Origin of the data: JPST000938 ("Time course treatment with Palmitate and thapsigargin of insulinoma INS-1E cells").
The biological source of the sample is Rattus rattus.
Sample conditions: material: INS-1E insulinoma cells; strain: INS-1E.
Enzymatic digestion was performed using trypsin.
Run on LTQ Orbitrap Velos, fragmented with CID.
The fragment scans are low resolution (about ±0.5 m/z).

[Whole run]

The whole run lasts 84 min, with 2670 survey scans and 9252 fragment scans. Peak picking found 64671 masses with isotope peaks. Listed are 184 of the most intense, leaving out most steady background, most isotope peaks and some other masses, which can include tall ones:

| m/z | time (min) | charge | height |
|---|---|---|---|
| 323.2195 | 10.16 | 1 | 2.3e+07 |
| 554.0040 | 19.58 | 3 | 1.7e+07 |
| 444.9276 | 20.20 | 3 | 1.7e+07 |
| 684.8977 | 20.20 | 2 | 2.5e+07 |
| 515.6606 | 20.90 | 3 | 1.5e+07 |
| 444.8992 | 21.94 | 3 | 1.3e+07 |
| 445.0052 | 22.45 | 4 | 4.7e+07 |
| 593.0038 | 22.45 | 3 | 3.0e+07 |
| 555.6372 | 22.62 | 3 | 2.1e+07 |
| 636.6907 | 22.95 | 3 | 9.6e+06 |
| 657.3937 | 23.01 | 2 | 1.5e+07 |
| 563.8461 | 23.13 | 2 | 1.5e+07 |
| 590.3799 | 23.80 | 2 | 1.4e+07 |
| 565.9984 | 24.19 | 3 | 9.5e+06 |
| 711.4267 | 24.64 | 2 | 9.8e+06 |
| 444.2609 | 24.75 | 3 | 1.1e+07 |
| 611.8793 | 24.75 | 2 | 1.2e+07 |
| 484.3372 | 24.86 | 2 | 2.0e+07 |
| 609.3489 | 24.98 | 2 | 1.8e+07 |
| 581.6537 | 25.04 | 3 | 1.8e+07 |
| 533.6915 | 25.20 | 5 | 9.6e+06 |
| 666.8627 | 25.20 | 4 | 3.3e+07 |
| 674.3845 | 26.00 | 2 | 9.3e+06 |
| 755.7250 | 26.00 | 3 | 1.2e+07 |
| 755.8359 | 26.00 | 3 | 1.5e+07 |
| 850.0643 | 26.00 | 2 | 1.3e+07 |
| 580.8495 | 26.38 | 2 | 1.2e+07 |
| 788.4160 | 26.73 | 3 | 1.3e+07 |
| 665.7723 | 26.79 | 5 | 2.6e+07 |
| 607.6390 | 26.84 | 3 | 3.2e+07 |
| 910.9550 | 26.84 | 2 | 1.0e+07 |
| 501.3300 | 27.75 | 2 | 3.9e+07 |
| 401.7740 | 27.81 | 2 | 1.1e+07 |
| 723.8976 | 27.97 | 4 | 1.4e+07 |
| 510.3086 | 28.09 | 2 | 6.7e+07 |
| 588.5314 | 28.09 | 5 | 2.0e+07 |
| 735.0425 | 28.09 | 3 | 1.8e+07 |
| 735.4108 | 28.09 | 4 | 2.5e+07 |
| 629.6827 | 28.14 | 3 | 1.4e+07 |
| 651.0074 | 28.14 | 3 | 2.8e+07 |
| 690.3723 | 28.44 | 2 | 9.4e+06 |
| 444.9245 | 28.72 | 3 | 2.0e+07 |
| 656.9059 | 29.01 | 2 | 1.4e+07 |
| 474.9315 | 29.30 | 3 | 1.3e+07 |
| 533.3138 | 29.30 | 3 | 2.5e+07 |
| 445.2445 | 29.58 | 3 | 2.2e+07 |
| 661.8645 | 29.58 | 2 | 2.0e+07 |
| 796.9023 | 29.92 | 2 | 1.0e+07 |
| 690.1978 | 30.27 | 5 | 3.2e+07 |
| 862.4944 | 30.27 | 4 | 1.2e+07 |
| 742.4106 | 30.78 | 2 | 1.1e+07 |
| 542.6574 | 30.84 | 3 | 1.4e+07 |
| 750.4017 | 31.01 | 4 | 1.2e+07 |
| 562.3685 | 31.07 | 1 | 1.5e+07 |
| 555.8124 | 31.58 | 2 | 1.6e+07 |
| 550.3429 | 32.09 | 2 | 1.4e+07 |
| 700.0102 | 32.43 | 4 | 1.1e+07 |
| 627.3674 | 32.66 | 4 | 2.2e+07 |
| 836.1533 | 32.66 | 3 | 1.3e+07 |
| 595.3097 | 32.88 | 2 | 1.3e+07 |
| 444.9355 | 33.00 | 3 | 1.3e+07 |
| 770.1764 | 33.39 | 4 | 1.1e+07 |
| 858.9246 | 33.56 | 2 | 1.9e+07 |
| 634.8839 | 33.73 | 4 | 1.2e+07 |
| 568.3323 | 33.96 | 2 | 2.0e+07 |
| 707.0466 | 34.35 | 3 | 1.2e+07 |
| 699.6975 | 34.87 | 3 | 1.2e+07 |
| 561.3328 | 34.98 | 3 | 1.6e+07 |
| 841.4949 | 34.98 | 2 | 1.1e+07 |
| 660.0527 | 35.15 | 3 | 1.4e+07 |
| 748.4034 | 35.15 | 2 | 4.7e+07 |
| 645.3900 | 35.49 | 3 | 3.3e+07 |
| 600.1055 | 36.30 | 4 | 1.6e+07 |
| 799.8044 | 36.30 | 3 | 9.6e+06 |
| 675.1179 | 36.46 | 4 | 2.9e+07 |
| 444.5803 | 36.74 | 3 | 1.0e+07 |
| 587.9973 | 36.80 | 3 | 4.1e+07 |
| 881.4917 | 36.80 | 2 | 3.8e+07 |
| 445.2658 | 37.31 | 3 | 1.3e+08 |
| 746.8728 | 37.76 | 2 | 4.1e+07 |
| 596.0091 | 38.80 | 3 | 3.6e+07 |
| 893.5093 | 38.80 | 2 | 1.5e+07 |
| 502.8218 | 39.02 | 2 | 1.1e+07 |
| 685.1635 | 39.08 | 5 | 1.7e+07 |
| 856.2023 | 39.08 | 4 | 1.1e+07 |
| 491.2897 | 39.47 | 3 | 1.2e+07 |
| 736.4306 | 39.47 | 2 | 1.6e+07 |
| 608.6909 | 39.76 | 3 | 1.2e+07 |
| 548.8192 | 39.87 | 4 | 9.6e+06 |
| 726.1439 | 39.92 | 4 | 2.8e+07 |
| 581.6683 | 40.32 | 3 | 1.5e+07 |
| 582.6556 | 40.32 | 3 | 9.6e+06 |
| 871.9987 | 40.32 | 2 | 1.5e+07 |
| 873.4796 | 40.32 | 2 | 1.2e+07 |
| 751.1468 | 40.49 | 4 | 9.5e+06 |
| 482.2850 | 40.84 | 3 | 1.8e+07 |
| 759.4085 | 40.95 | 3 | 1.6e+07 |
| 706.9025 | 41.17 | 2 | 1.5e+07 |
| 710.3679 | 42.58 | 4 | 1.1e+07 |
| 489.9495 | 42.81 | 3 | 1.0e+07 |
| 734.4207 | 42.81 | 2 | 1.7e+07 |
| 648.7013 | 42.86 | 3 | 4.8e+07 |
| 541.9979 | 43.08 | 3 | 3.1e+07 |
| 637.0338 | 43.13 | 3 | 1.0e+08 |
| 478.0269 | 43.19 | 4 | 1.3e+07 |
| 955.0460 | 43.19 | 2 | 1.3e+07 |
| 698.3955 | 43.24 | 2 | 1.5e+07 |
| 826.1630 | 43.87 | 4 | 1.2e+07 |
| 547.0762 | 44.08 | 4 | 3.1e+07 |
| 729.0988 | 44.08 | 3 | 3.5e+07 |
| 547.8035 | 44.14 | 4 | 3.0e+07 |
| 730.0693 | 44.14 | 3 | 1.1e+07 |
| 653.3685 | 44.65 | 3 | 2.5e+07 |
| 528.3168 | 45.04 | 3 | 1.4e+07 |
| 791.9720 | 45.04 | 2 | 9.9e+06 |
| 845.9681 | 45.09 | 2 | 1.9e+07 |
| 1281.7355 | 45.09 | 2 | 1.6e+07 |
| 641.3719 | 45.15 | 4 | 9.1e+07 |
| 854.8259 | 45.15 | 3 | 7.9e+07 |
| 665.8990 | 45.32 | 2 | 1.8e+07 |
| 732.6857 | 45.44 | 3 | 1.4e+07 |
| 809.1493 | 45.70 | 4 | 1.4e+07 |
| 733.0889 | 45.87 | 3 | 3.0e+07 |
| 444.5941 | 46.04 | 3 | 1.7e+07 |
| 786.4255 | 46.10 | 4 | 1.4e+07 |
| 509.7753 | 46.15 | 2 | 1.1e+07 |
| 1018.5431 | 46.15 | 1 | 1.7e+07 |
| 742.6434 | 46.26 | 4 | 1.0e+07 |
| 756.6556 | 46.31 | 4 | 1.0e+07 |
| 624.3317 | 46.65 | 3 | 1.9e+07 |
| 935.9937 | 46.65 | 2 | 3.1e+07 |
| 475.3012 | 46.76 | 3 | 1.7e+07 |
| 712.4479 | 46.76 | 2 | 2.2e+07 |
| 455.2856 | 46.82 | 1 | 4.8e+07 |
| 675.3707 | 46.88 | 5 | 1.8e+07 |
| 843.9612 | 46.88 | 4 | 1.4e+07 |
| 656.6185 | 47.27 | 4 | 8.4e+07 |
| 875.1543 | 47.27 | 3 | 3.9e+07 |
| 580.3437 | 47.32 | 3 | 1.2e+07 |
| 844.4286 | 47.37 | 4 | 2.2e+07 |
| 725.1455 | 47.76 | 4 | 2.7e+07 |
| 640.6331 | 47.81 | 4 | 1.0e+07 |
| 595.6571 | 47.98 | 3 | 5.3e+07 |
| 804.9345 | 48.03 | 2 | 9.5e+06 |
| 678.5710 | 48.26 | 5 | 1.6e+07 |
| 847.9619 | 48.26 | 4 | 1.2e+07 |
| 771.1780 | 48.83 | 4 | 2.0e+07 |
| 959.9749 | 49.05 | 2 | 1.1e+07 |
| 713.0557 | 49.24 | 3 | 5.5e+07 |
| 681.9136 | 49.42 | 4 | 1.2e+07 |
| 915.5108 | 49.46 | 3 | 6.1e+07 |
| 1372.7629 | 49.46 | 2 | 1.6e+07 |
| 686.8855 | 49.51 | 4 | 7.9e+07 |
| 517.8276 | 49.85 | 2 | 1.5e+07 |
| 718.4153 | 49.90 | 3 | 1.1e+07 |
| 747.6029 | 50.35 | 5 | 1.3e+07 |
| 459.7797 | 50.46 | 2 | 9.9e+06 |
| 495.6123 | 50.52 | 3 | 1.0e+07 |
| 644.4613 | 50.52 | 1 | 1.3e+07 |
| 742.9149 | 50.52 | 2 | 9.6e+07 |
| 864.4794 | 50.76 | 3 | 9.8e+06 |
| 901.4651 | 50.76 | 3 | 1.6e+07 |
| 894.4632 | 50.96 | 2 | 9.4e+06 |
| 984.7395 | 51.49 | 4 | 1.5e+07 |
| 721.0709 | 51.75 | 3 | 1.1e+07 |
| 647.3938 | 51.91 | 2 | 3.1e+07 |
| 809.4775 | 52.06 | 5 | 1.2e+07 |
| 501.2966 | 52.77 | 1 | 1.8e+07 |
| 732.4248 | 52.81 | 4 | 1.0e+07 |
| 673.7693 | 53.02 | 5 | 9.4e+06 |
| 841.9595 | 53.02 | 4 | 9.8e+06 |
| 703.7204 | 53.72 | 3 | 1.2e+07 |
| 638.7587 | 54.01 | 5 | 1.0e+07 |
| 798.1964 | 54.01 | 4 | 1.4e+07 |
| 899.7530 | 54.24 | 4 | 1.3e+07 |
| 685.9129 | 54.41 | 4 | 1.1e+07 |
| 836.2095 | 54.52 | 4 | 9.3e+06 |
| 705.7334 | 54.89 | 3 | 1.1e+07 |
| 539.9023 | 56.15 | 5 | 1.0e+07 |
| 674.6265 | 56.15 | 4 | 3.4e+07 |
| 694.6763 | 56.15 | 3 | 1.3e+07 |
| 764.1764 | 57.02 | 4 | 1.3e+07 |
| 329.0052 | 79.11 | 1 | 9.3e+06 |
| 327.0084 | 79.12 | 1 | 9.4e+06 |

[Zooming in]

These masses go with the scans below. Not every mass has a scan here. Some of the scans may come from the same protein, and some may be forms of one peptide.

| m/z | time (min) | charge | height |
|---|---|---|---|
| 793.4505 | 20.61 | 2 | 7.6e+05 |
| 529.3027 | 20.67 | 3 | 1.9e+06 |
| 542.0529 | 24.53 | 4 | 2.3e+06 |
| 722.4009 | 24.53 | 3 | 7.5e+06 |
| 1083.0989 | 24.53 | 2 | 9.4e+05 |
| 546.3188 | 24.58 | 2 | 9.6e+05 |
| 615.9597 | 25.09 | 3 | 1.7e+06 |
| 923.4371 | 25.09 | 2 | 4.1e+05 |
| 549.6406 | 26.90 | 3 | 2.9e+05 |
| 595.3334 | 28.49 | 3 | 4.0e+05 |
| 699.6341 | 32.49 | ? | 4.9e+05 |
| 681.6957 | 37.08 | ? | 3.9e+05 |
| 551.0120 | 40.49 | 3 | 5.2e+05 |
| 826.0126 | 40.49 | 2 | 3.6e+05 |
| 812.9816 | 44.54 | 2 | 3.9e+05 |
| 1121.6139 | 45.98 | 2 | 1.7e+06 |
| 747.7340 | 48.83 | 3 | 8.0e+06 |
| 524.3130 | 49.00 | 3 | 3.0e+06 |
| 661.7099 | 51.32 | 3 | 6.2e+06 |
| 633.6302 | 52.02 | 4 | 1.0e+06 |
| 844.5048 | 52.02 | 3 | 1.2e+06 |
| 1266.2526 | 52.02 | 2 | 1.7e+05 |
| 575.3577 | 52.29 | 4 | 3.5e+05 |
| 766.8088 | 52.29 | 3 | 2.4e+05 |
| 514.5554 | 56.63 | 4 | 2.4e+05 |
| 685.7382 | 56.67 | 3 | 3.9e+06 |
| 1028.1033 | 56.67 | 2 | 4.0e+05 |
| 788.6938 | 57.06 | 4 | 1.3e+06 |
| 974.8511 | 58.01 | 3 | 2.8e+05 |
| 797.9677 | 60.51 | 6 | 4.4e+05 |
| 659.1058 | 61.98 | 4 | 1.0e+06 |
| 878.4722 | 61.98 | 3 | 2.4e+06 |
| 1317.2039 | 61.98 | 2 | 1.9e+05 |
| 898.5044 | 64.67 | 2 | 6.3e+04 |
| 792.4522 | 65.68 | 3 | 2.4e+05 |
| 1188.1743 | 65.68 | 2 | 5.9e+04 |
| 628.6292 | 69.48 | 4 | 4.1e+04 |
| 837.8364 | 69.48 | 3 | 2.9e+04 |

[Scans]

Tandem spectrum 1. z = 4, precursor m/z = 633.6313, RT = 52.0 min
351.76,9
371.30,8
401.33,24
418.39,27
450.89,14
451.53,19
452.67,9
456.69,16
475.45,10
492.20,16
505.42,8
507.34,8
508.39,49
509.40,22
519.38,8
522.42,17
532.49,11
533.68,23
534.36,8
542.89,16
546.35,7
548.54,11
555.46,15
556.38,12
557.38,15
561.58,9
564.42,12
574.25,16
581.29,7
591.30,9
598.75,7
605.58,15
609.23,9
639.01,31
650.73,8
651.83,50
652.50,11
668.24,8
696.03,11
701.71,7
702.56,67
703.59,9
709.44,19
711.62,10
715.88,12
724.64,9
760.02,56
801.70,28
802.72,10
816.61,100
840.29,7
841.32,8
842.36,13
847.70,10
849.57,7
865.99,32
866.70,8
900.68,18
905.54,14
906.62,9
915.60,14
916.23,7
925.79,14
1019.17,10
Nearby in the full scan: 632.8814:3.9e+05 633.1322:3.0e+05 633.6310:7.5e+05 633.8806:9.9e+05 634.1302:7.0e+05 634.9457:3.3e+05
Interpretation: (itraq8)-LGVQVVITDPEK(itraq8)LDQIR
Probability: 99%
Fragment assignments:
b(1) 418.39
b(2) 475.45
a(3) 546.35
y(8)++ 651.83
b(4) 702.56
b(4) isotope 703.59
y(9)++ 709.44
y(10)++ 760.02
b(5) 801.70
b(5) isotope 802.72
y(11)++ 816.61
y(12)++ 865.99
b(6) 900.68
y(13)++ 915.60

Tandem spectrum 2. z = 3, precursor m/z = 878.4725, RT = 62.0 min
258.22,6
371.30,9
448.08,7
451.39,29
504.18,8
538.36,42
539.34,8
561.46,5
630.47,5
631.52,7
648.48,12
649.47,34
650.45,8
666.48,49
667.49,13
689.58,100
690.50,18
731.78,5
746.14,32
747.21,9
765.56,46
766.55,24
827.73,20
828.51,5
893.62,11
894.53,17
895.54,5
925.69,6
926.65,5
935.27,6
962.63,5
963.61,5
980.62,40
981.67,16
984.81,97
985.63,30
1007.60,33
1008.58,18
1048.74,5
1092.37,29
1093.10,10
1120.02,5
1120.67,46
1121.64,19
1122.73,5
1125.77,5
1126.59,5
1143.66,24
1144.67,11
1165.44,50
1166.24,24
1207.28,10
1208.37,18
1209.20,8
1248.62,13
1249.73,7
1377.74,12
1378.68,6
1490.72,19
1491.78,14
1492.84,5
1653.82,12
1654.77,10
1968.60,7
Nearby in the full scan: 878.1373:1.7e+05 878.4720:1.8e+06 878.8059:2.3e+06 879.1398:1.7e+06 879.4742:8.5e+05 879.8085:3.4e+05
Interpretation: (itraq8)-NM(ox)AEQIIQEIYSQVQSK(itraq8)
Probability: 99%
Fragment assignments:
y(1) 451.39
y(2) or a(2) 538.36
y(3)-H2O 648.48
y(3)-NH3 649.47
y(3)-NH3 isotope 650.45
y(3) 666.48
y(3) isotope 667.49
b(9)++ 689.58
b(10)++ 746.14
y(4) 765.56
y(4) isotope 766.55
b(11)++ 827.73
y(5) 893.62
b(5) 894.53
b(5) isotope 895.54
y(13)-H2O++ 925.69
y(6)-H2O 962.63
y(6) 980.62
y(6) isotope 981.67
b(14)++ 984.81
b(6) 1007.60
b(6) isotope 1008.58
b(15)++ 1048.74
b(16)++ 1092.37
b(7) 1120.67
b(7) isotope 1121.64
y(7)-H2O 1125.77
y(7)-H2O isotope 1126.59
y(7) 1143.66
y(7) isotope 1144.67
b(8) 1248.62
b(8) isotope 1249.73
b(9) 1377.74
b(9) isotope 1378.68
b(10) 1490.72
b(10) isotope 1491.78
b(11) 1653.82
b(11) isotope 1654.77

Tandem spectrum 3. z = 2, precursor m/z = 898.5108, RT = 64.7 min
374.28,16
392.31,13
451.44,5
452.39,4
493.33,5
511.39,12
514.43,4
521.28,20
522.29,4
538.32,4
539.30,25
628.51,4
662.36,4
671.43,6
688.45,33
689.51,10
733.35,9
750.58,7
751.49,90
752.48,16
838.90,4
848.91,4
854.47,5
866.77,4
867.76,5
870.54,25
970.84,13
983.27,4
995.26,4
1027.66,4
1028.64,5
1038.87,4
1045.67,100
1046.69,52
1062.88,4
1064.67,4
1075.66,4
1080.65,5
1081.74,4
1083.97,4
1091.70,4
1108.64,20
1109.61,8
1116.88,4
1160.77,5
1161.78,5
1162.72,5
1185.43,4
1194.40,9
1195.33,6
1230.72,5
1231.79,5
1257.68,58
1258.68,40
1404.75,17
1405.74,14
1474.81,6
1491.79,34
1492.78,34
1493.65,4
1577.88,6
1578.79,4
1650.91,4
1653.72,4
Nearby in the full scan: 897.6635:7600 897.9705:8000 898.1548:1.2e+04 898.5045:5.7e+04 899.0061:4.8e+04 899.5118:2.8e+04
Interpretation: (itraq8)-SFPDFPIPGVLFR
Probability: 98%
Fragment assignments:
b(1) 392.31
a(2) 511.39
b(2)-H2O 521.28
b(2) 539.30
y(6)-NH3 671.43
y(6) 688.45
y(6) isotope 689.51
b(4)-H2O 733.35
b(4) 751.49
b(4) isotope 752.48
a(5) 870.54
y(9)-H2O 1027.66
y(9)-NH3 1028.64
y(9) 1045.67
y(9) isotope 1046.69
a(7) 1080.65
b(7) 1108.64
b(7) isotope 1109.61
y(10) 1160.77
y(11) 1257.68
y(11) isotope 1258.68
y(12) 1404.75
y(12) isotope 1405.74
b(11) 1474.81

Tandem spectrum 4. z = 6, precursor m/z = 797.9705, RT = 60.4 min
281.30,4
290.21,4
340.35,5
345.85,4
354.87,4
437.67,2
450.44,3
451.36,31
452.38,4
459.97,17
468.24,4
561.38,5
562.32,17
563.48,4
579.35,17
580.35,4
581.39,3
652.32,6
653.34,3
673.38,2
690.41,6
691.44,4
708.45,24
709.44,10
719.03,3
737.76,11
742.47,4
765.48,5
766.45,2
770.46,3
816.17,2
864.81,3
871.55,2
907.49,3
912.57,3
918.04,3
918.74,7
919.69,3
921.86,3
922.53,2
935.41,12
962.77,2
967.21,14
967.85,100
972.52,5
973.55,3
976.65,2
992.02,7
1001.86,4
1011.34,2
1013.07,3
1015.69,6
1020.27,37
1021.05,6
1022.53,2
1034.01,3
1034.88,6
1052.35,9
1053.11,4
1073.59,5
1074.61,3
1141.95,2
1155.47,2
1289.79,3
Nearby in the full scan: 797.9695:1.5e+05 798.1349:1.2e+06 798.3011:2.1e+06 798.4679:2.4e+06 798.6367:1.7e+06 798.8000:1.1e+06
Interpretation: unassigned

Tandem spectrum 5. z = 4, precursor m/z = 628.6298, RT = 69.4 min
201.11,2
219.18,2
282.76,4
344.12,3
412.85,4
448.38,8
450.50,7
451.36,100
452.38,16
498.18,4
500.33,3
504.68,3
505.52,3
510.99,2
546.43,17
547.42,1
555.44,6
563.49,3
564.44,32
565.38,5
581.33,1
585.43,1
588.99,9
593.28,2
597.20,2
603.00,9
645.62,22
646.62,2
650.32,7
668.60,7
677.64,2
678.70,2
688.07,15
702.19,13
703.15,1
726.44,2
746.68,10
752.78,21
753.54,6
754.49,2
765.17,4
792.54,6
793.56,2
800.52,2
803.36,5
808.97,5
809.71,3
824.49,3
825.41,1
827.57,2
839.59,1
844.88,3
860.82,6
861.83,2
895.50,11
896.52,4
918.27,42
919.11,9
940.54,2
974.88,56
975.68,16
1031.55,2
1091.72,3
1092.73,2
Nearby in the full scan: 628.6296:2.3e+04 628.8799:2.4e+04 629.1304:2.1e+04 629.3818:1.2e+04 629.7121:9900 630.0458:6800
Interpretation: (itraq8)-FATEAAITILRIDDLIK(itraq8)
Probability: 99%
Fragment assignments:
y(2)++ 282.76
y(1) 451.36
y(6)++ 510.99
y(2)-H2O or b(8)-H2O++ 546.43
b(8)++ 555.44
y(2) 564.44
y(2) isotope 565.38
y(7)++ 588.99
b(9)-H2O++ 603.00
y(8)++ 645.62
b(10)++ 668.60
y(9)++ 702.19
b(11)++ 746.68
y(10)++ 752.78
y(4) 792.54
y(4) isotope 793.56
y(11)++ 808.97
b(5) 824.49
b(5) isotope 825.41
b(6) 895.50
b(6) isotope 896.52
b(14)++ 918.27
b(15)++ 974.88
b(8)-H2O 1091.72
b(8)-H2O isotope 1092.73

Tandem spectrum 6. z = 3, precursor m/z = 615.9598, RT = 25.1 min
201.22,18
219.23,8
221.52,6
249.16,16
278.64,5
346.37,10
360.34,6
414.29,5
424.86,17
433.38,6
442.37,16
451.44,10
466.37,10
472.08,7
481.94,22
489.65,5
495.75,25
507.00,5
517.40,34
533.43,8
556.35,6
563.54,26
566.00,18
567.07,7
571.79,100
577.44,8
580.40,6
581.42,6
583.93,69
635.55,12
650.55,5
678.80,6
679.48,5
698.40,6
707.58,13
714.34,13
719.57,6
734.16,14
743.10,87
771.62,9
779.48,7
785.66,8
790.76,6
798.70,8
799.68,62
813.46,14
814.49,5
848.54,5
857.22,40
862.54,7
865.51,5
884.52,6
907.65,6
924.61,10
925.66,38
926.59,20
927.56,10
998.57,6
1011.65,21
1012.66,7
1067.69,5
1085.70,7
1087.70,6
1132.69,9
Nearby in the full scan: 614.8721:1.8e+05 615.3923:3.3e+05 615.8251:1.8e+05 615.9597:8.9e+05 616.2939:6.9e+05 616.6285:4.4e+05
Interpretation: (itraq8)-HGGYENAVHSGALDD
Probability: 99%
Fragment assignments:
y(2) 249.16
b(4)++ 360.34
a(1) 414.29
b(5)++ 424.86
y(4) 433.38
b(1) 442.37
b(6)++ 481.94
b(12)+++ 495.75
b(7)++ 517.40
b(13)+++ 533.43
b(3) 556.35
b(14)+++ 571.79
y(6) 577.44
b(9)++ 635.55
b(11)++ 707.58
y(7) 714.34
b(4) 719.57
b(12)-H2O++ 734.16
b(12)++ 743.10
b(13)++ 799.68
y(8) 813.46
y(8) isotope 814.49
b(5) 848.54
b(14)++ 857.22
y(9) 884.52
y(10) 998.57
b(8) 1132.69

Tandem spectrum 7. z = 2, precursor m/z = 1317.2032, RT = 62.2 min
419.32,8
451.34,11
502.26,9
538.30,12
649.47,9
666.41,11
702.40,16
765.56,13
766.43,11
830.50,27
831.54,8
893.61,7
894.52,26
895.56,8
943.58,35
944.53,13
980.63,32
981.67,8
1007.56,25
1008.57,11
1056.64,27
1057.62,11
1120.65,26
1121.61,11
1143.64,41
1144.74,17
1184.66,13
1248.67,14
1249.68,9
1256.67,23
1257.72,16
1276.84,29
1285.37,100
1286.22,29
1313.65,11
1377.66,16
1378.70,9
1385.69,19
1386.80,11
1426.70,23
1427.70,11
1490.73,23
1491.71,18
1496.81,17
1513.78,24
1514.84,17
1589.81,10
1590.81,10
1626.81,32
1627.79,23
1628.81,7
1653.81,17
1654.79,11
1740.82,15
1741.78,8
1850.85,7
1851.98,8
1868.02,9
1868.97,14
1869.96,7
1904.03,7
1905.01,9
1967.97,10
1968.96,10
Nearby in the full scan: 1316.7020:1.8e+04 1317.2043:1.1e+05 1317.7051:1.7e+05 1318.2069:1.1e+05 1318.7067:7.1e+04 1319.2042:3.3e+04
The same neutral mass as scan 2, in a different charge state and at about the same time. Shared peaks include that scan's b(10), b(11), y(1), y(3), y(4), y(5), y(6) and y(7).
Interpretation: (itraq8)-NM(ox)AEQIIQEIYSQVQSK(itraq8)
Probability: 99%
Fragment assignments:
b(1) 419.32
y(1) 451.34
y(2) or a(2) 538.30
y(3) 666.41
y(4) 765.56
y(5) 893.61
b(5) 894.52
b(5) isotope 895.56
y(6) 980.63
y(6) isotope 981.67
b(6) 1007.56
b(6) isotope 1008.57
b(7) 1120.65
b(7) isotope 1121.61
y(7) 1143.64
y(7) isotope 1144.74
b(8) 1248.67
b(8) isotope 1249.68
y(8) 1256.67
y(8) isotope 1257.72
b(9) 1377.66
b(9) isotope 1378.70
y(9) 1385.69
y(9) isotope 1386.80
b(10) 1490.73
b(10) isotope 1491.71
y(10)-NH3 1496.81
y(10) 1513.78
y(10) isotope 1514.84
y(11) 1626.81
y(11) isotope 1627.79
b(11) 1653.81
b(11) isotope 1654.79
b(12) 1740.82
b(12) isotope 1741.78
b(13)-H2O 1850.85
y(13) 1868.02
b(13) 1868.97
b(13) isotope 1869.96
b(14) 1967.97
b(14) isotope 1968.96

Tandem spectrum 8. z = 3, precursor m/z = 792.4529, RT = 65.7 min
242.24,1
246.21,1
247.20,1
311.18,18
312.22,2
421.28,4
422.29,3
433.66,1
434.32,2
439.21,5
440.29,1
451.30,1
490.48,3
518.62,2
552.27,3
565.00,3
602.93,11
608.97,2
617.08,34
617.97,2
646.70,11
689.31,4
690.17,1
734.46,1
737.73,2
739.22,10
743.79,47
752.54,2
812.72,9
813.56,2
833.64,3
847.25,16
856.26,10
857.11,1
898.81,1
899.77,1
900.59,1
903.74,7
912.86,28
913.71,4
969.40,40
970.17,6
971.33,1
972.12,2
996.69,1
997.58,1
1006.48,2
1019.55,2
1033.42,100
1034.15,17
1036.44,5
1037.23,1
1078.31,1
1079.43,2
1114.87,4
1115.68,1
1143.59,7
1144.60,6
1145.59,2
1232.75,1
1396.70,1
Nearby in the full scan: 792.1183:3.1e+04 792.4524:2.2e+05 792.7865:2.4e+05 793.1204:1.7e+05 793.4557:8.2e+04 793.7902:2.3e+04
Interpretation: (itraq8)-EK(itraq8)LGPVPFFSLLQYE
Probability: 99%
Fragment assignments:
y(2) 311.18
y(3)-H2O 421.28
b(1) 434.32
y(3) 439.21
y(3) isotope 440.29
b(3)++ 490.48
y(4) 552.27
b(6)++ 617.08
b(8)++ 739.22
y(6) 752.54
b(9)++ 812.72
b(10)-H2O++ 847.25
b(10)++ 856.26
b(11)-H2O++ 903.74
b(11)++ 912.86
b(12)++ 969.40
b(4)-NH3 1019.55
b(13)++ 1033.42
b(14)++ 1114.87
y(9) 1143.59
y(9) isotope 1144.60
b(6) 1232.75
y(12) 1396.70

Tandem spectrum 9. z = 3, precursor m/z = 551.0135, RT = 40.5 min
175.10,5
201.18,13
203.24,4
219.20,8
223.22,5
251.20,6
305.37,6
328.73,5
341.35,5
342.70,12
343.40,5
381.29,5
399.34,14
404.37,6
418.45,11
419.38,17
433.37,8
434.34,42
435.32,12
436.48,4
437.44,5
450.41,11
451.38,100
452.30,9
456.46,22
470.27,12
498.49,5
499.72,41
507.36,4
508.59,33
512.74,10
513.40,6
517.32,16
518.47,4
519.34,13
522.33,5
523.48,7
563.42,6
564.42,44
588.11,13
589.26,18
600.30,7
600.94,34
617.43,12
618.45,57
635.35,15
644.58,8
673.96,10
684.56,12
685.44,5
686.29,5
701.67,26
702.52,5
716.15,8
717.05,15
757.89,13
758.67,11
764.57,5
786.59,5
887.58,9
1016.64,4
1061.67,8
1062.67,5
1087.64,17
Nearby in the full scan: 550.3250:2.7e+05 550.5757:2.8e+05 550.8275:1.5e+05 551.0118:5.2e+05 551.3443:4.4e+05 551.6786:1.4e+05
Interpretation: (itraq8)-TLVPATEAIK(itraq8)
Probability: 99%
Fragment assignments:
y(5)++ or y(1)-H2O 433.37
y(1)-NH3 434.34
y(1)-NH3 isotope 435.32
y(1) 451.38
y(1) isotope 452.30
b(7)-H2O++ 499.72
b(7)++ or y(7)-H2O++ 508.59
y(7)++ 517.32
b(2) 519.34
y(2) 564.42
b(9)++ 600.94
y(3)-H2O 617.43
b(3) 618.45
y(3) 635.35
y(4) 764.57
b(5) 786.59
b(6) 887.58
b(7) 1016.64
b(8) 1087.64

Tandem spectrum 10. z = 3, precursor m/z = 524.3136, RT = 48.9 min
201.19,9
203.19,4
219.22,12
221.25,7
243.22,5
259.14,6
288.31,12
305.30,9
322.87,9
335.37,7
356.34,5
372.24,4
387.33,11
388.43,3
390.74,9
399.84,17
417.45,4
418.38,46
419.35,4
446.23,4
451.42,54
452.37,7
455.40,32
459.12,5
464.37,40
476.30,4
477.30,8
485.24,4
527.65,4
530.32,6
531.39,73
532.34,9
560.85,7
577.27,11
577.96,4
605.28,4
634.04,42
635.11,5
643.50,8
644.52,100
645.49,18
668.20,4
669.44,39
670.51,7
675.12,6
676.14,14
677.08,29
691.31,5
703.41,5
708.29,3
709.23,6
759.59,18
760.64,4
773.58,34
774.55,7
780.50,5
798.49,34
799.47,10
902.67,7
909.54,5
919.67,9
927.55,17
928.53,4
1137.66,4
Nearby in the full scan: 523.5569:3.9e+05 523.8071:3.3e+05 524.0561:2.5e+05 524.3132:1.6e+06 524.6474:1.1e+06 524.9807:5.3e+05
Interpretation: (itraq8)-ILIM(ox)AEEK(itraq8)
Probability: 75%
Fragment assignments:
b(3)++ 322.87
b(4)-H2O++ 387.33
y(4)++ 390.74
b(1) 418.38
b(1) isotope 419.35
y(1) 451.42
y(1) isotope 452.37
y(5)-H2O++ 455.40
y(5)++ 464.37
b(2) 531.39
b(2) isotope 532.34
b(7)++ 560.85
y(7)++ 577.27
b(3) 644.52
b(3) isotope 645.49
b(4)-H2O 773.58
b(4)-H2O isotope 774.55
y(4) 780.50
y(5)-H2O 909.54
y(5) 927.55
y(5) isotope 928.53

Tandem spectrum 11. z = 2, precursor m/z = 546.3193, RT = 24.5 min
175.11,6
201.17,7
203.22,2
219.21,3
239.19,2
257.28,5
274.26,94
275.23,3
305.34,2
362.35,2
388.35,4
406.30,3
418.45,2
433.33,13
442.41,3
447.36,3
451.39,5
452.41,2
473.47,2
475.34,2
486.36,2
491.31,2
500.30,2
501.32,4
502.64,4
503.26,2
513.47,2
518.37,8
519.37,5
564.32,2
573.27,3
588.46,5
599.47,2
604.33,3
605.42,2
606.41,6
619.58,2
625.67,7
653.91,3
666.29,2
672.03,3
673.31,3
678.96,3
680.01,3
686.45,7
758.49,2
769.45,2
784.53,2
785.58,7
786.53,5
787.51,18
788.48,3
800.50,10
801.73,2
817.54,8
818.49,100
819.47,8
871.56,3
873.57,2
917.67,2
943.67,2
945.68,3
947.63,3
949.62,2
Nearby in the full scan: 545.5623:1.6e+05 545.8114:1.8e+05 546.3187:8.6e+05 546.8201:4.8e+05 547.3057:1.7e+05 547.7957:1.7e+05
Interpretation: (itraq8)-TISPDVR
Probability: 98%
Fragment assignments:
y(1) 175.11
y(2)-NH3 257.28
y(2) 274.26
b(1) 406.30
a(2) 491.31
b(2)-H2O 501.32
b(2) 519.37
y(5) 573.27
b(3)-H2O 588.46
b(3) 606.41
y(6) 686.45
b(5)-H2O 800.50
b(5) 818.49
b(5) isotope 819.47

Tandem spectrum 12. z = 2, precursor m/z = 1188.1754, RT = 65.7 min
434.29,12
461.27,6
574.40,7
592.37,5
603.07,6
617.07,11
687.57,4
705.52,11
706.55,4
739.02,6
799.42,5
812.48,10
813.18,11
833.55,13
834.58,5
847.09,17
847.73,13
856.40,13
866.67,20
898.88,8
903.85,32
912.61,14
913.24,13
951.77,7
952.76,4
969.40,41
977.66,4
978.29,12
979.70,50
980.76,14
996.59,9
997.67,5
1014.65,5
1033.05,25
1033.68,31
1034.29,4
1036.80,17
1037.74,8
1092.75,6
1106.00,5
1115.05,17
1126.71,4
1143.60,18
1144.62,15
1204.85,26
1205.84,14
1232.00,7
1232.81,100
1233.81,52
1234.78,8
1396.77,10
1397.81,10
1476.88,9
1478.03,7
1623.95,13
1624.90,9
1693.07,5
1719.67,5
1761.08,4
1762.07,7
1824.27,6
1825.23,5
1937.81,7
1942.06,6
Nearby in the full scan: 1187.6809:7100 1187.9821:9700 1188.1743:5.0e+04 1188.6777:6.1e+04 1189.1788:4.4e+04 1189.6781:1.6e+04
Same neutral mass as scan 8, in a different charge state and at about the same time. Recurring here: that scan's b(6), b(8)++, b(9)++, b(11)++, b(12)++, b(13)++, y(9) and y(12).
Interpretation: (itraq8)-EK(itraq8)LGPVPFFSLLQYE
Probability: 99%
Fragment assignments:
b(1) 434.29
b(8)++ 739.02
b(9)++ 812.48
b(2) 866.67
b(11)++ 912.61
a(3) 951.77
b(12)++ 969.40
b(3) 979.70
b(3) isotope 980.76
b(13)++ 1033.05
b(4) 1036.80
b(4) isotope 1037.74
y(9)-NH3 1126.71
y(9) 1143.60
y(9) isotope 1144.62
a(6) 1204.85
b(6) 1232.81
b(6) isotope 1233.81
y(12) 1396.77
y(12) isotope 1397.81
b(8) 1476.88
b(8) isotope 1478.03
b(9) 1623.95
b(9) isotope 1624.90
b(10)-H2O 1693.07
b(11) 1824.27
b(11) isotope 1825.23
y(14) 1942.06

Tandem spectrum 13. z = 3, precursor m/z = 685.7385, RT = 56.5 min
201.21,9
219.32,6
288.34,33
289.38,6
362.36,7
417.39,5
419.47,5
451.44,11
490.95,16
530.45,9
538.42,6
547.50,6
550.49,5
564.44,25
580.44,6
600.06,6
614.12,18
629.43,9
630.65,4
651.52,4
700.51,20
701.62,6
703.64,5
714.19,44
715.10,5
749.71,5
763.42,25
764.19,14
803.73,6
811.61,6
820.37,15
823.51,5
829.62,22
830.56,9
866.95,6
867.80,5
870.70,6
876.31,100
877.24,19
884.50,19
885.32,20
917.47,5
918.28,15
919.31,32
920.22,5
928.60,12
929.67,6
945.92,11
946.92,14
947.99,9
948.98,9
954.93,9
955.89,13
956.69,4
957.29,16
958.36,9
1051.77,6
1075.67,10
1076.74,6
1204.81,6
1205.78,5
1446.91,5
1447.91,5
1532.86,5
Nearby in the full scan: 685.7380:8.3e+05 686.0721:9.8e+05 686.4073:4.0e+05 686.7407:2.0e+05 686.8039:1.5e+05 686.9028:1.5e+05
Interpretation: (itraq8)-GGK(itraq8)EFVEAVLELR
Probability: 99%
Fragment assignments:
y(2) 288.34
b(1) 362.36
y(3) 417.39
b(2) 419.47
b(4)++ 490.95
y(4) 530.45
y(9)++ 538.42
b(5)++ 564.44
b(6)++ 614.12
y(5) 629.43
y(6) 700.51
y(6) isotope 701.62
b(8)++ 714.19
b(9)++ 763.42
b(10)++ 820.37
y(7) 829.62
y(7) isotope 830.56
b(11)++ 884.50
y(8) 928.60
y(8) isotope 929.67
y(9) 1075.67
y(9) isotope 1076.74
y(10) 1204.81
y(10) isotope 1205.78

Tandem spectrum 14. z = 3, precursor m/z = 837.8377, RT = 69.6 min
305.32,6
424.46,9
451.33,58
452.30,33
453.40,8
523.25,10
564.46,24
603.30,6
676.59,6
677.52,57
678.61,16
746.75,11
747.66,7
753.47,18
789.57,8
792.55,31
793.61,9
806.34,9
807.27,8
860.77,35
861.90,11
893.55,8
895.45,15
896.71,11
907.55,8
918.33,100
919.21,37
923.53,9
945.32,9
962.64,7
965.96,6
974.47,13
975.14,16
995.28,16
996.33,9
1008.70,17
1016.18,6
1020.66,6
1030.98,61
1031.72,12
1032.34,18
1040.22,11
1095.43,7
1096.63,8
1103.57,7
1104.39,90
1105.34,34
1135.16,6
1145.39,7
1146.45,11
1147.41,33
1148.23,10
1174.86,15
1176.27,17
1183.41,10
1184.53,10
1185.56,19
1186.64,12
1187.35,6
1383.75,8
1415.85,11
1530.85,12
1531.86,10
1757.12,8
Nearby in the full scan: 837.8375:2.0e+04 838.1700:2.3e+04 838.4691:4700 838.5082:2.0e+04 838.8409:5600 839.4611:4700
The same neutral mass as scan 5, at another charge and at about the same time. Recurring here: scan 5's b(6), b(11)++, b(14)++, b(15)++, y(1), y(2) and y(4).
Interpretation: (itraq8)-FATEAAITILRIDDLIK(itraq8)
Probability: 99%
Fragment assignments:
y(1) 451.33
b(2) 523.25
y(2) 564.46
y(3) 677.52
y(3) isotope 678.61
b(11)++ 746.75
b(4) 753.47
y(4) 792.55
y(4) isotope 793.61
b(13)++ 860.77
b(6) 895.45
y(5) 907.55
b(14)++ 918.33
b(15)++ 974.47
y(15)++ 995.28
b(7) 1008.70
y(6) 1020.66
y(16)++ or b(16)++ 1030.98

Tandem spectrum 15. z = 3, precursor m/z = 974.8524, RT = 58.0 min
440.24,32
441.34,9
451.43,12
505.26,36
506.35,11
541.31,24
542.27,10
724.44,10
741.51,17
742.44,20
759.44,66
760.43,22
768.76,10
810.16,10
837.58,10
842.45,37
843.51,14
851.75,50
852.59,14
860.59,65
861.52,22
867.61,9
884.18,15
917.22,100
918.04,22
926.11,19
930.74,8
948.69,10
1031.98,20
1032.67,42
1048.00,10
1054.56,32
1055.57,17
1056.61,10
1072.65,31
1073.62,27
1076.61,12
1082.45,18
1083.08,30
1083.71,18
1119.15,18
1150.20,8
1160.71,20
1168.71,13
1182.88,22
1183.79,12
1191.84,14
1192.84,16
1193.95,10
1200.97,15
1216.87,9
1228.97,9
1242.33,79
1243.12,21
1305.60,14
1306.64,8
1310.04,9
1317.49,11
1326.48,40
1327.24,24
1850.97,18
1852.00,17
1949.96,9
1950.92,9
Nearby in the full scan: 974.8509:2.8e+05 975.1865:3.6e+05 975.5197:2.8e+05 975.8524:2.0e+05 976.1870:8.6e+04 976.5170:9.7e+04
Interpretation: (itraq8)-SIPPYNTEVTETTIVITW(diox)TPAPR
Probability: 40%
Fragment assignments:
y(4) 440.24
y(4) isotope 441.34
b(2) 505.26
b(2) isotope 506.35
y(5) 541.31
y(5) isotope 542.27
y(6)-NH3 742.44
y(6) 759.44
y(6) isotope 760.43
b(11)++ 768.76
y(7)-H2O 842.45
y(7)-H2O isotope 843.51
y(7) or b(13)-H2O++ 860.59
b(14)-H2O++ 917.22
b(14)++ 926.11
b(16)++ 1031.98
y(9)-H2O 1054.56
y(9) 1072.65
b(17)++ 1083.08
y(10)-NH3 1168.71
b(18)-H2O++ 1182.88
b(18)++ 1191.84
b(19)++ 1242.33
b(9) 1305.60
b(9) isotope 1306.64
b(21)++ 1326.48
b(14) 1850.97
b(14) isotope 1852.00
b(15) 1949.96
b(15) isotope 1950.92

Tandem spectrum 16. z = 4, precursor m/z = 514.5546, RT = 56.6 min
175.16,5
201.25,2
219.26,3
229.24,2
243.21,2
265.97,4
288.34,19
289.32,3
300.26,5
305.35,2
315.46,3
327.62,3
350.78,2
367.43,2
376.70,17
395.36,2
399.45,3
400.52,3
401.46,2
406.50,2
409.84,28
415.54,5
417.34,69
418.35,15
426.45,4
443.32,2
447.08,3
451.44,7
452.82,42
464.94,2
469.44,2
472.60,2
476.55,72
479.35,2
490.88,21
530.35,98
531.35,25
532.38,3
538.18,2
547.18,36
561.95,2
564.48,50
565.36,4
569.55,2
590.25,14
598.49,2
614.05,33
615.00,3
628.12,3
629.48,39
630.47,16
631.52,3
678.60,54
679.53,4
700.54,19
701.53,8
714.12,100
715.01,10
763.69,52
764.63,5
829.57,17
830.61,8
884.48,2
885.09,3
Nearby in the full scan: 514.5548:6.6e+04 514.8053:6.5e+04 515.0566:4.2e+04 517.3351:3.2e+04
Same neutral mass as scan 13, at another charge and at about the same time. Recurring here: that scan's b(8)++, b(9)++, y(2), y(3), y(4), y(5), y(6) and y(7).
Interpretation: (itraq8)-GGK(itraq8)EFVEAVLELR
Probability: 99%
Fragment assignments:
y(1) 175.16
y(2) 288.34
y(5)++ 315.46
y(6)++ 350.78
y(7)++ 415.54
y(3) 417.34
y(3) isotope 418.35
b(3)++ 426.45
y(8)++ 464.94
b(4)++ 490.88
y(4) 530.35
y(4) isotope 531.35
b(5)++ 564.48
b(6)++ 614.05
y(5) 629.48
y(5) isotope 630.47
b(7)++ 678.60
y(6) 700.54
y(6) isotope 701.53
b(8)++ 714.12
b(9)++ 763.69
y(7) 829.57
y(7) isotope 830.61

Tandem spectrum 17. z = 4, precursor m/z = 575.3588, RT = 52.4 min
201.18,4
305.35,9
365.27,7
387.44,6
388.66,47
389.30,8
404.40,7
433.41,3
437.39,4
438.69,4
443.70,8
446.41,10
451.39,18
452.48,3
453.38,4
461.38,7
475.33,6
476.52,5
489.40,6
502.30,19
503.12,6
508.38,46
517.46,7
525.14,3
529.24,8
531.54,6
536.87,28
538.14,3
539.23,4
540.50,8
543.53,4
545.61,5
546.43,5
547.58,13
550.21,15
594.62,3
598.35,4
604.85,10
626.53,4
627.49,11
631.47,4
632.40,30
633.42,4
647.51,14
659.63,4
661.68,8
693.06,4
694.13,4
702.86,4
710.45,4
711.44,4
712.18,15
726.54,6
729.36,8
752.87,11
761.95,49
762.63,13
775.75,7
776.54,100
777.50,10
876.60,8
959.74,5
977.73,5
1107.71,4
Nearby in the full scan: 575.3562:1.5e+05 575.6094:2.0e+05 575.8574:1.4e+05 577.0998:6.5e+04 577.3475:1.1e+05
Interpretation: (itraq8)-VLDPFTIK(itraq8)PLDK(itraq8)
Probability: 99%
Fragment assignments:
y(4)++ 388.66
b(1) 404.40
y(1)-H2O 433.41
y(1) 451.39
y(1) isotope 452.48
b(2) 517.46
b(7)-H2O++ 536.87
y(5)++ 604.85
b(3) 632.40
b(3) isotope 633.42
y(6)++ 661.68
b(4)-H2O 711.44
y(7)++ 712.18
b(8)++ 761.95
y(4) 776.54
y(4) isotope 777.50
b(5) 876.60
b(6) 977.73

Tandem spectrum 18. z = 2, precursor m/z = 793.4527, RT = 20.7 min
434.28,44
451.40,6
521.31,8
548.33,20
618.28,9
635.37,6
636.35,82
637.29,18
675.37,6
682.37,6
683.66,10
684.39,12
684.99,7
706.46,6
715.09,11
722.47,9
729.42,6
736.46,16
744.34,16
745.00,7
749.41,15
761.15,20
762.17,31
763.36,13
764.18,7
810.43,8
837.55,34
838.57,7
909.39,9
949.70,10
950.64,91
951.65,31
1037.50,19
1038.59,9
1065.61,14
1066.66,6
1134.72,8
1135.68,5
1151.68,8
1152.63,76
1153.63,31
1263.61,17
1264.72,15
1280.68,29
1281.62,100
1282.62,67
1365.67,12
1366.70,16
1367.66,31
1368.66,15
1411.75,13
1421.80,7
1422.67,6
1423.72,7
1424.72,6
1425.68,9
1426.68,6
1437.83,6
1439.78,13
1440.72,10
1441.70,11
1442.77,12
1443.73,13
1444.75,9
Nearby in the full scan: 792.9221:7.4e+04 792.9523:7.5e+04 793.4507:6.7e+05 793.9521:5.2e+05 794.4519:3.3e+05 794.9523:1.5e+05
Interpretation: (itraq8)-ESDITK(itraq8)ER
Probability: 99%
Fragment assignments:
b(1) 434.28
b(2) 521.31
b(3)-H2O 618.28
b(3) 636.35
b(3) isotope 637.29
b(7)++ 706.46
y(3) 736.46
b(4) 749.41
y(4) 837.55
y(4) isotope 838.57
y(5) 950.64
y(5) isotope 951.65
y(6) 1065.61
y(6) isotope 1066.66
y(7)-H2O 1134.72
y(7) 1152.63
y(7) isotope 1153.63
b(7) 1411.75

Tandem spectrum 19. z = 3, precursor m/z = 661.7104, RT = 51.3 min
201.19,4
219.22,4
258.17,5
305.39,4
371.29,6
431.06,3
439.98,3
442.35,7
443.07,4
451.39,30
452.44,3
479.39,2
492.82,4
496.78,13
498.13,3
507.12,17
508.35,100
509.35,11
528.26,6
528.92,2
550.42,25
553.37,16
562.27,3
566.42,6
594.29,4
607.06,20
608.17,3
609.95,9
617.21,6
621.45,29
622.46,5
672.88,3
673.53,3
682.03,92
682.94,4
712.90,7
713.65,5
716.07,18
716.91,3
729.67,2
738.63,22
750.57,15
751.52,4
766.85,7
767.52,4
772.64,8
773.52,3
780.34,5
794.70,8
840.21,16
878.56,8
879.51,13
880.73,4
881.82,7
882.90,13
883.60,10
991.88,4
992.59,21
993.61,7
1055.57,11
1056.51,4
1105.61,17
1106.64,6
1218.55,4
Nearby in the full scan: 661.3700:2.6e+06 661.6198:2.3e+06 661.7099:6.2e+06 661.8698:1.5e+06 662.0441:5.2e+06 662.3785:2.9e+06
Interpretation: (itraq8)-SSSPSEILQELGK(itraq8)
Probability: 99%
Fragment assignments:
y(1) 451.39
y(1) isotope 452.44
b(2) 479.39
b(7)++ or y(6)++ 496.78
y(2) 508.35
y(2) isotope 509.35
b(3) 566.42
y(3) 621.45
y(3) isotope 622.46
b(10)-H2O++ 672.88
b(10)++ 682.03
b(11)++ 738.63
y(4) 750.57
y(4) isotope 751.52
y(5) 878.56
b(6) 879.51
b(7) 992.59
b(7) isotope 993.61
b(8) 1105.61
b(8) isotope 1106.64

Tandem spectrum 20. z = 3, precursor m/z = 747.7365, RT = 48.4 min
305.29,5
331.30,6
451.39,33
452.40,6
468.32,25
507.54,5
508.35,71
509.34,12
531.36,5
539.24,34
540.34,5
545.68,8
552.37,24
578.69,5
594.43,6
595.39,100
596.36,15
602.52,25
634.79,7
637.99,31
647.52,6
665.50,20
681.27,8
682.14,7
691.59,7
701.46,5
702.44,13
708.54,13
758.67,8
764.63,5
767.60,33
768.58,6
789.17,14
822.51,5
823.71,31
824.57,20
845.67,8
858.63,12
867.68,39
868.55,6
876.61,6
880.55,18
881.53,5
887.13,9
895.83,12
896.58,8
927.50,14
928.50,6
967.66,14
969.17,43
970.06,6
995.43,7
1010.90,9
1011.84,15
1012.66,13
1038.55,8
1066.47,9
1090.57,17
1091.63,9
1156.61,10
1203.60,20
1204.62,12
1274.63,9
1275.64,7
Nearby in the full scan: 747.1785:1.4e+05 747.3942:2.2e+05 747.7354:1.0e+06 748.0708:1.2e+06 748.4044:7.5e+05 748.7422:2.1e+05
Interpretation: (itraq8)-YAPSGFYIASGDISGK(itraq8)
Probability: 99%
Fragment assignments:
y(1) 451.39
y(1) isotope 452.40
b(1) 468.32
y(2) 508.35
y(2) isotope 509.34
b(2) 539.24
b(2) isotope 540.34
y(3) 595.39
y(3) isotope 596.36
b(8)++ 602.52
b(9)++ 637.99
b(10)++ 681.27
y(4) 708.54
b(12)++ 767.60
y(5) or b(13)++ 823.71
b(14)-H2O++ 858.63
b(14)++ 867.68
y(6) 880.55
y(6) isotope 881.53
b(15)-H2O++ 887.13
b(15)++ 895.83
b(6) 927.50
b(6) isotope 928.50
y(7) 967.66
y(8) 1038.55
b(7) 1090.57
b(7) isotope 1091.63
b(8) 1203.60
b(8) isotope 1204.62
b(9) 1274.63
b(9) isotope 1275.64

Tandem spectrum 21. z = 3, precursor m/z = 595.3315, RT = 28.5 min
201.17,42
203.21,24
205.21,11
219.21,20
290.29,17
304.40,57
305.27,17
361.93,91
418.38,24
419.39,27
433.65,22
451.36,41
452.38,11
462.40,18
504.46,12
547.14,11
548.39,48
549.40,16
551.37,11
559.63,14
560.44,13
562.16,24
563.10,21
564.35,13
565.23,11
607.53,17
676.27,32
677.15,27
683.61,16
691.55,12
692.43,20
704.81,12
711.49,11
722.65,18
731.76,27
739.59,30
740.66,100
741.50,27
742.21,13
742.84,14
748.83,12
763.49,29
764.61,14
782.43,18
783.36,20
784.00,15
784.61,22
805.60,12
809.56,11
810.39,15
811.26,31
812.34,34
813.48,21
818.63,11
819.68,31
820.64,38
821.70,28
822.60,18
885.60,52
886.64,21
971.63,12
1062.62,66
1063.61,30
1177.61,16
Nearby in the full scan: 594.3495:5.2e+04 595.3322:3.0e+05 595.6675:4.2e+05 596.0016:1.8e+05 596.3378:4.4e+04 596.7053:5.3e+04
Interpretation: (itraq8)-NC(cam)LALADDRK(itraq8)
Probability: 98%
Fragment assignments:
y(2)++ 304.40
y(3)++ 361.93
b(1) 419.39
y(1) 451.36
y(1) isotope 452.38
y(7)++ 547.14
a(2) 551.37
y(2) 607.53
y(9)++ 683.61
b(3) 692.43
y(3) 722.65
b(4) 763.49
b(4) isotope 764.61
b(7) 1062.62
b(7) isotope 1063.61
b(8) 1177.61

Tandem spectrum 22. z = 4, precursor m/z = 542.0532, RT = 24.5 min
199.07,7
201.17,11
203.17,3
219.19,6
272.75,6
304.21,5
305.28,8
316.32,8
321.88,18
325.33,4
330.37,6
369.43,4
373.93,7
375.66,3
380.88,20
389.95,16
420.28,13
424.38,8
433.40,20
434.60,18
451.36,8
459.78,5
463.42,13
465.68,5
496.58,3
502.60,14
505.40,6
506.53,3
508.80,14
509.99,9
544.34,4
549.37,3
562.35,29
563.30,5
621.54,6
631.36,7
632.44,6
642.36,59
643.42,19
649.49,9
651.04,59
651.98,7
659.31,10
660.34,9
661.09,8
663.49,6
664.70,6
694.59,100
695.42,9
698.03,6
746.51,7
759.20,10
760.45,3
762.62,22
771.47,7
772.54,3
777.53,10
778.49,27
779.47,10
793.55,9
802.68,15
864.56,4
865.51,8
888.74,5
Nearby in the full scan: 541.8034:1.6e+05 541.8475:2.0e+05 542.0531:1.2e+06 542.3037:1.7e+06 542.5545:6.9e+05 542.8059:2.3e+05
Interpretation: (ac)-SK(itraq8)SESPK(itraq8)EPEQLR
Probability: 99%
Fragment assignments:
y(5)++ 321.88
b(4)++ 389.95
b(5)++ 433.40
y(9)+++ 463.42
b(8)+++ 508.80
b(2)-H2O 544.34
b(2) 562.35
b(2) isotope 563.30
b(3)-H2O 631.36
y(5) 642.36
y(5) isotope 643.42
b(3) 649.49
y(8)++ 651.04
y(9)++ 694.59
b(7)++ 698.03
y(10)++ 759.20
b(8)++ 762.62
y(6) 771.47
y(6) isotope 772.54
b(4) 778.49
b(4) isotope 779.47
b(5) 865.51

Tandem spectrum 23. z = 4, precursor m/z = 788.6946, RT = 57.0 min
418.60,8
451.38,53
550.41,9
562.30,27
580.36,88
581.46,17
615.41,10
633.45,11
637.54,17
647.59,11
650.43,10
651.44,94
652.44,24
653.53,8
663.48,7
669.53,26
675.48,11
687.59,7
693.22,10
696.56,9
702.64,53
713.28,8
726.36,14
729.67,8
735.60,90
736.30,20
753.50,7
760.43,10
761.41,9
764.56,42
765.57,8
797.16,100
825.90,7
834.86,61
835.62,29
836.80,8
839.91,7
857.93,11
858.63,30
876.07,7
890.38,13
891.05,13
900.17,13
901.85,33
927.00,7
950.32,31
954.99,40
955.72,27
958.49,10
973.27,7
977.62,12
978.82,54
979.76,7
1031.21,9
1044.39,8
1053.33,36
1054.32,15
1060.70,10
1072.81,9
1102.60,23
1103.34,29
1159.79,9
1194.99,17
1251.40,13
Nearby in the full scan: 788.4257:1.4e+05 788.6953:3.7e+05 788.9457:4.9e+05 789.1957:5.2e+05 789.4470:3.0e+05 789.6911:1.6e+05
Interpretation: (itraq8)-AW(diox)RHPDEPVLLEEPVVLALAEK(itraq8)
Probability: 75%
Fragment assignments:
y(1) 451.38
b(6)++ 550.41
y(2) 580.36
y(2) isotope 581.46
y(3)-H2O 633.45
y(3) 651.44
y(3) isotope 652.44
b(8)++ 663.48
b(15)+++ 702.64
b(16)+++ 735.60
y(4) 764.56
y(4) isotope 765.57
b(18)+++ 797.16
b(11)++ 825.90
b(19)+++ 834.86
b(12)++ 890.38
b(13)++ 954.99
b(15)++ 1053.33
b(16)++ 1102.60
b(18)++ 1194.99
b(19)++ 1251.40

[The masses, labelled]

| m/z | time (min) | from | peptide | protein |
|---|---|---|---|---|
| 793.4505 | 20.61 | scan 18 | (itraq8)-ESDITK(itraq8)ER | Tcp1 |
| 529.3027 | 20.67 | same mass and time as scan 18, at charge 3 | (itraq8)-ESDITK(itraq8)ER | Tcp1 |
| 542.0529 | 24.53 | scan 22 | (ac)-SK(itraq8)SESPK(itraq8)EPEQLR | Hnrnpa1 |
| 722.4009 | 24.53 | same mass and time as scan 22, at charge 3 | (ac)-SK(itraq8)SESPK(itraq8)EPEQLR | Hnrnpa1 |
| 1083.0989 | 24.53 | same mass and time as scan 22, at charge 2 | (ac)-SK(itraq8)SESPK(itraq8)EPEQLR | Hnrnpa1 |
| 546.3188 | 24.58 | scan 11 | (itraq8)-TISPDVR | Fn1 |
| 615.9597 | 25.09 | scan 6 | (itraq8)-HGGYENAVHSGALDD | Tcp1 |
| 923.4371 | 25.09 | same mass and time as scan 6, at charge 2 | (itraq8)-HGGYENAVHSGALDD | Tcp1 |
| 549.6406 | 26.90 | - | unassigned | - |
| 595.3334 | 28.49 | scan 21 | (itraq8)-NC(cam)LALADDRK(itraq8) | Macroh2a1 |
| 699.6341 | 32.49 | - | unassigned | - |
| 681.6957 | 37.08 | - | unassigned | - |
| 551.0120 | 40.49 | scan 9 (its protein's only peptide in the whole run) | (itraq8)-TLVPATEAIK(itraq8) | Psap (rests on one peptide) |
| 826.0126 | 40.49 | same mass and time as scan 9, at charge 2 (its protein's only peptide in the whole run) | (itraq8)-TLVPATEAIK(itraq8) | Psap (rests on one peptide) |
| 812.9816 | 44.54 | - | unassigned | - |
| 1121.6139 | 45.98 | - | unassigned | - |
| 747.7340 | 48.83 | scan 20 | (itraq8)-YAPSGFYIASGDISGK(itraq8) | Wdr1 |
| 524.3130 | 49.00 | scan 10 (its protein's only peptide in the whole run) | (itraq8)-ILIM(ox)AEEK(itraq8) (uncertain) | Mroh2b, if the peptide is right (rests on one peptide) |
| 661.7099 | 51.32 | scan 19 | (itraq8)-SSSPSEILQELGK(itraq8) | Gls |
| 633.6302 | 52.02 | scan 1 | (itraq8)-LGVQVVITDPEK(itraq8)LDQIR | Tcp1 |
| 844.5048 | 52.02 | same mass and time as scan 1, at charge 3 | (itraq8)-LGVQVVITDPEK(itraq8)LDQIR | Tcp1 |
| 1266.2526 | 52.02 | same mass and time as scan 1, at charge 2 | (itraq8)-LGVQVVITDPEK(itraq8)LDQIR | Tcp1 |
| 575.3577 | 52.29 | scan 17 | (itraq8)-VLDPFTIK(itraq8)PLDK(itraq8) | Tkt |
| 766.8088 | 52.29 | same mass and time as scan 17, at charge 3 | (itraq8)-VLDPFTIK(itraq8)PLDK(itraq8) | Tkt |
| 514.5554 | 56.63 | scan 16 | (itraq8)-GGK(itraq8)EFVEAVLELR | Macroh2a1 |
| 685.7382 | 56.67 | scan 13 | (itraq8)-GGK(itraq8)EFVEAVLELR | Macroh2a1 |
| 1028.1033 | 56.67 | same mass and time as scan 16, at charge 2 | (itraq8)-GGK(itraq8)EFVEAVLELR | Macroh2a1 |
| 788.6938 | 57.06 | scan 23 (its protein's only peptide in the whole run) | (itraq8)-AW(diox)RHPDEPVLLEEPVVLALAEK(itraq8) (uncertain) | Akr1a1, if the peptide is right (rests on one peptide) |
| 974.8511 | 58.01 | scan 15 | (itraq8)-SIPPYNTEVTETTIVITW(diox)TPAPR (only a guess) | Fn1, if the peptide is right |
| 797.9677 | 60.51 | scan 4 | unassigned | - |
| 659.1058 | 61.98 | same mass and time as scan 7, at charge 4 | (itraq8)-NM(ox)AEQIIQEIYSQVQSK(itraq8) | Tkt |
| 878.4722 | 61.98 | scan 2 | (itraq8)-NM(ox)AEQIIQEIYSQVQSK(itraq8) | Tkt |
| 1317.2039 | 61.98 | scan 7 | (itraq8)-NM(ox)AEQIIQEIYSQVQSK(itraq8) | Tkt |
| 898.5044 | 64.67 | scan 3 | (itraq8)-SFPDFPIPGVLFR | Aprt |
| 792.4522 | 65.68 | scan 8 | (itraq8)-EK(itraq8)LGPVPFFSLLQYE | Aprt |
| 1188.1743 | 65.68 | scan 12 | (itraq8)-EK(itraq8)LGPVPFFSLLQYE | Aprt |
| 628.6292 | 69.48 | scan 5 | (itraq8)-FATEAAITILRIDDLIK(itraq8) | Tcp1 |
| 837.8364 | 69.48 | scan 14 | (itraq8)-FATEAAITILRIDDLIK(itraq8) | Tcp1 |

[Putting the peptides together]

- Scans 1, 5, 6, 14 and 18: 4 peptides of T-complex protein 1 subunit alpha (Tcp1, P28480, Rattus norvegicus). These scans cover residues 248-264, 267-274, 516-532 and 542-556 of its 556 residues.
- Scans 2, 7 and 17: 2 peptides of Transketolase (Tkt, P50137, Rattus norvegicus). These scans cover residues 265-281 and 531-542 of its 623 residues.
- Scans 3, 8 and 12: 2 peptides of Adenine phosphoribosyltransferase (Aprt, P36972, Rattus norvegicus). These scans cover residues 15-27 and 166-180 of its 180 residues.
- Scans 13, 16 and 21: 2 peptides of Core histone macro-H2A.1 (Macroh2a1, Q02874, Rattus norvegicus). These scans cover residues 233-245 and 292-301 of its 368 residues.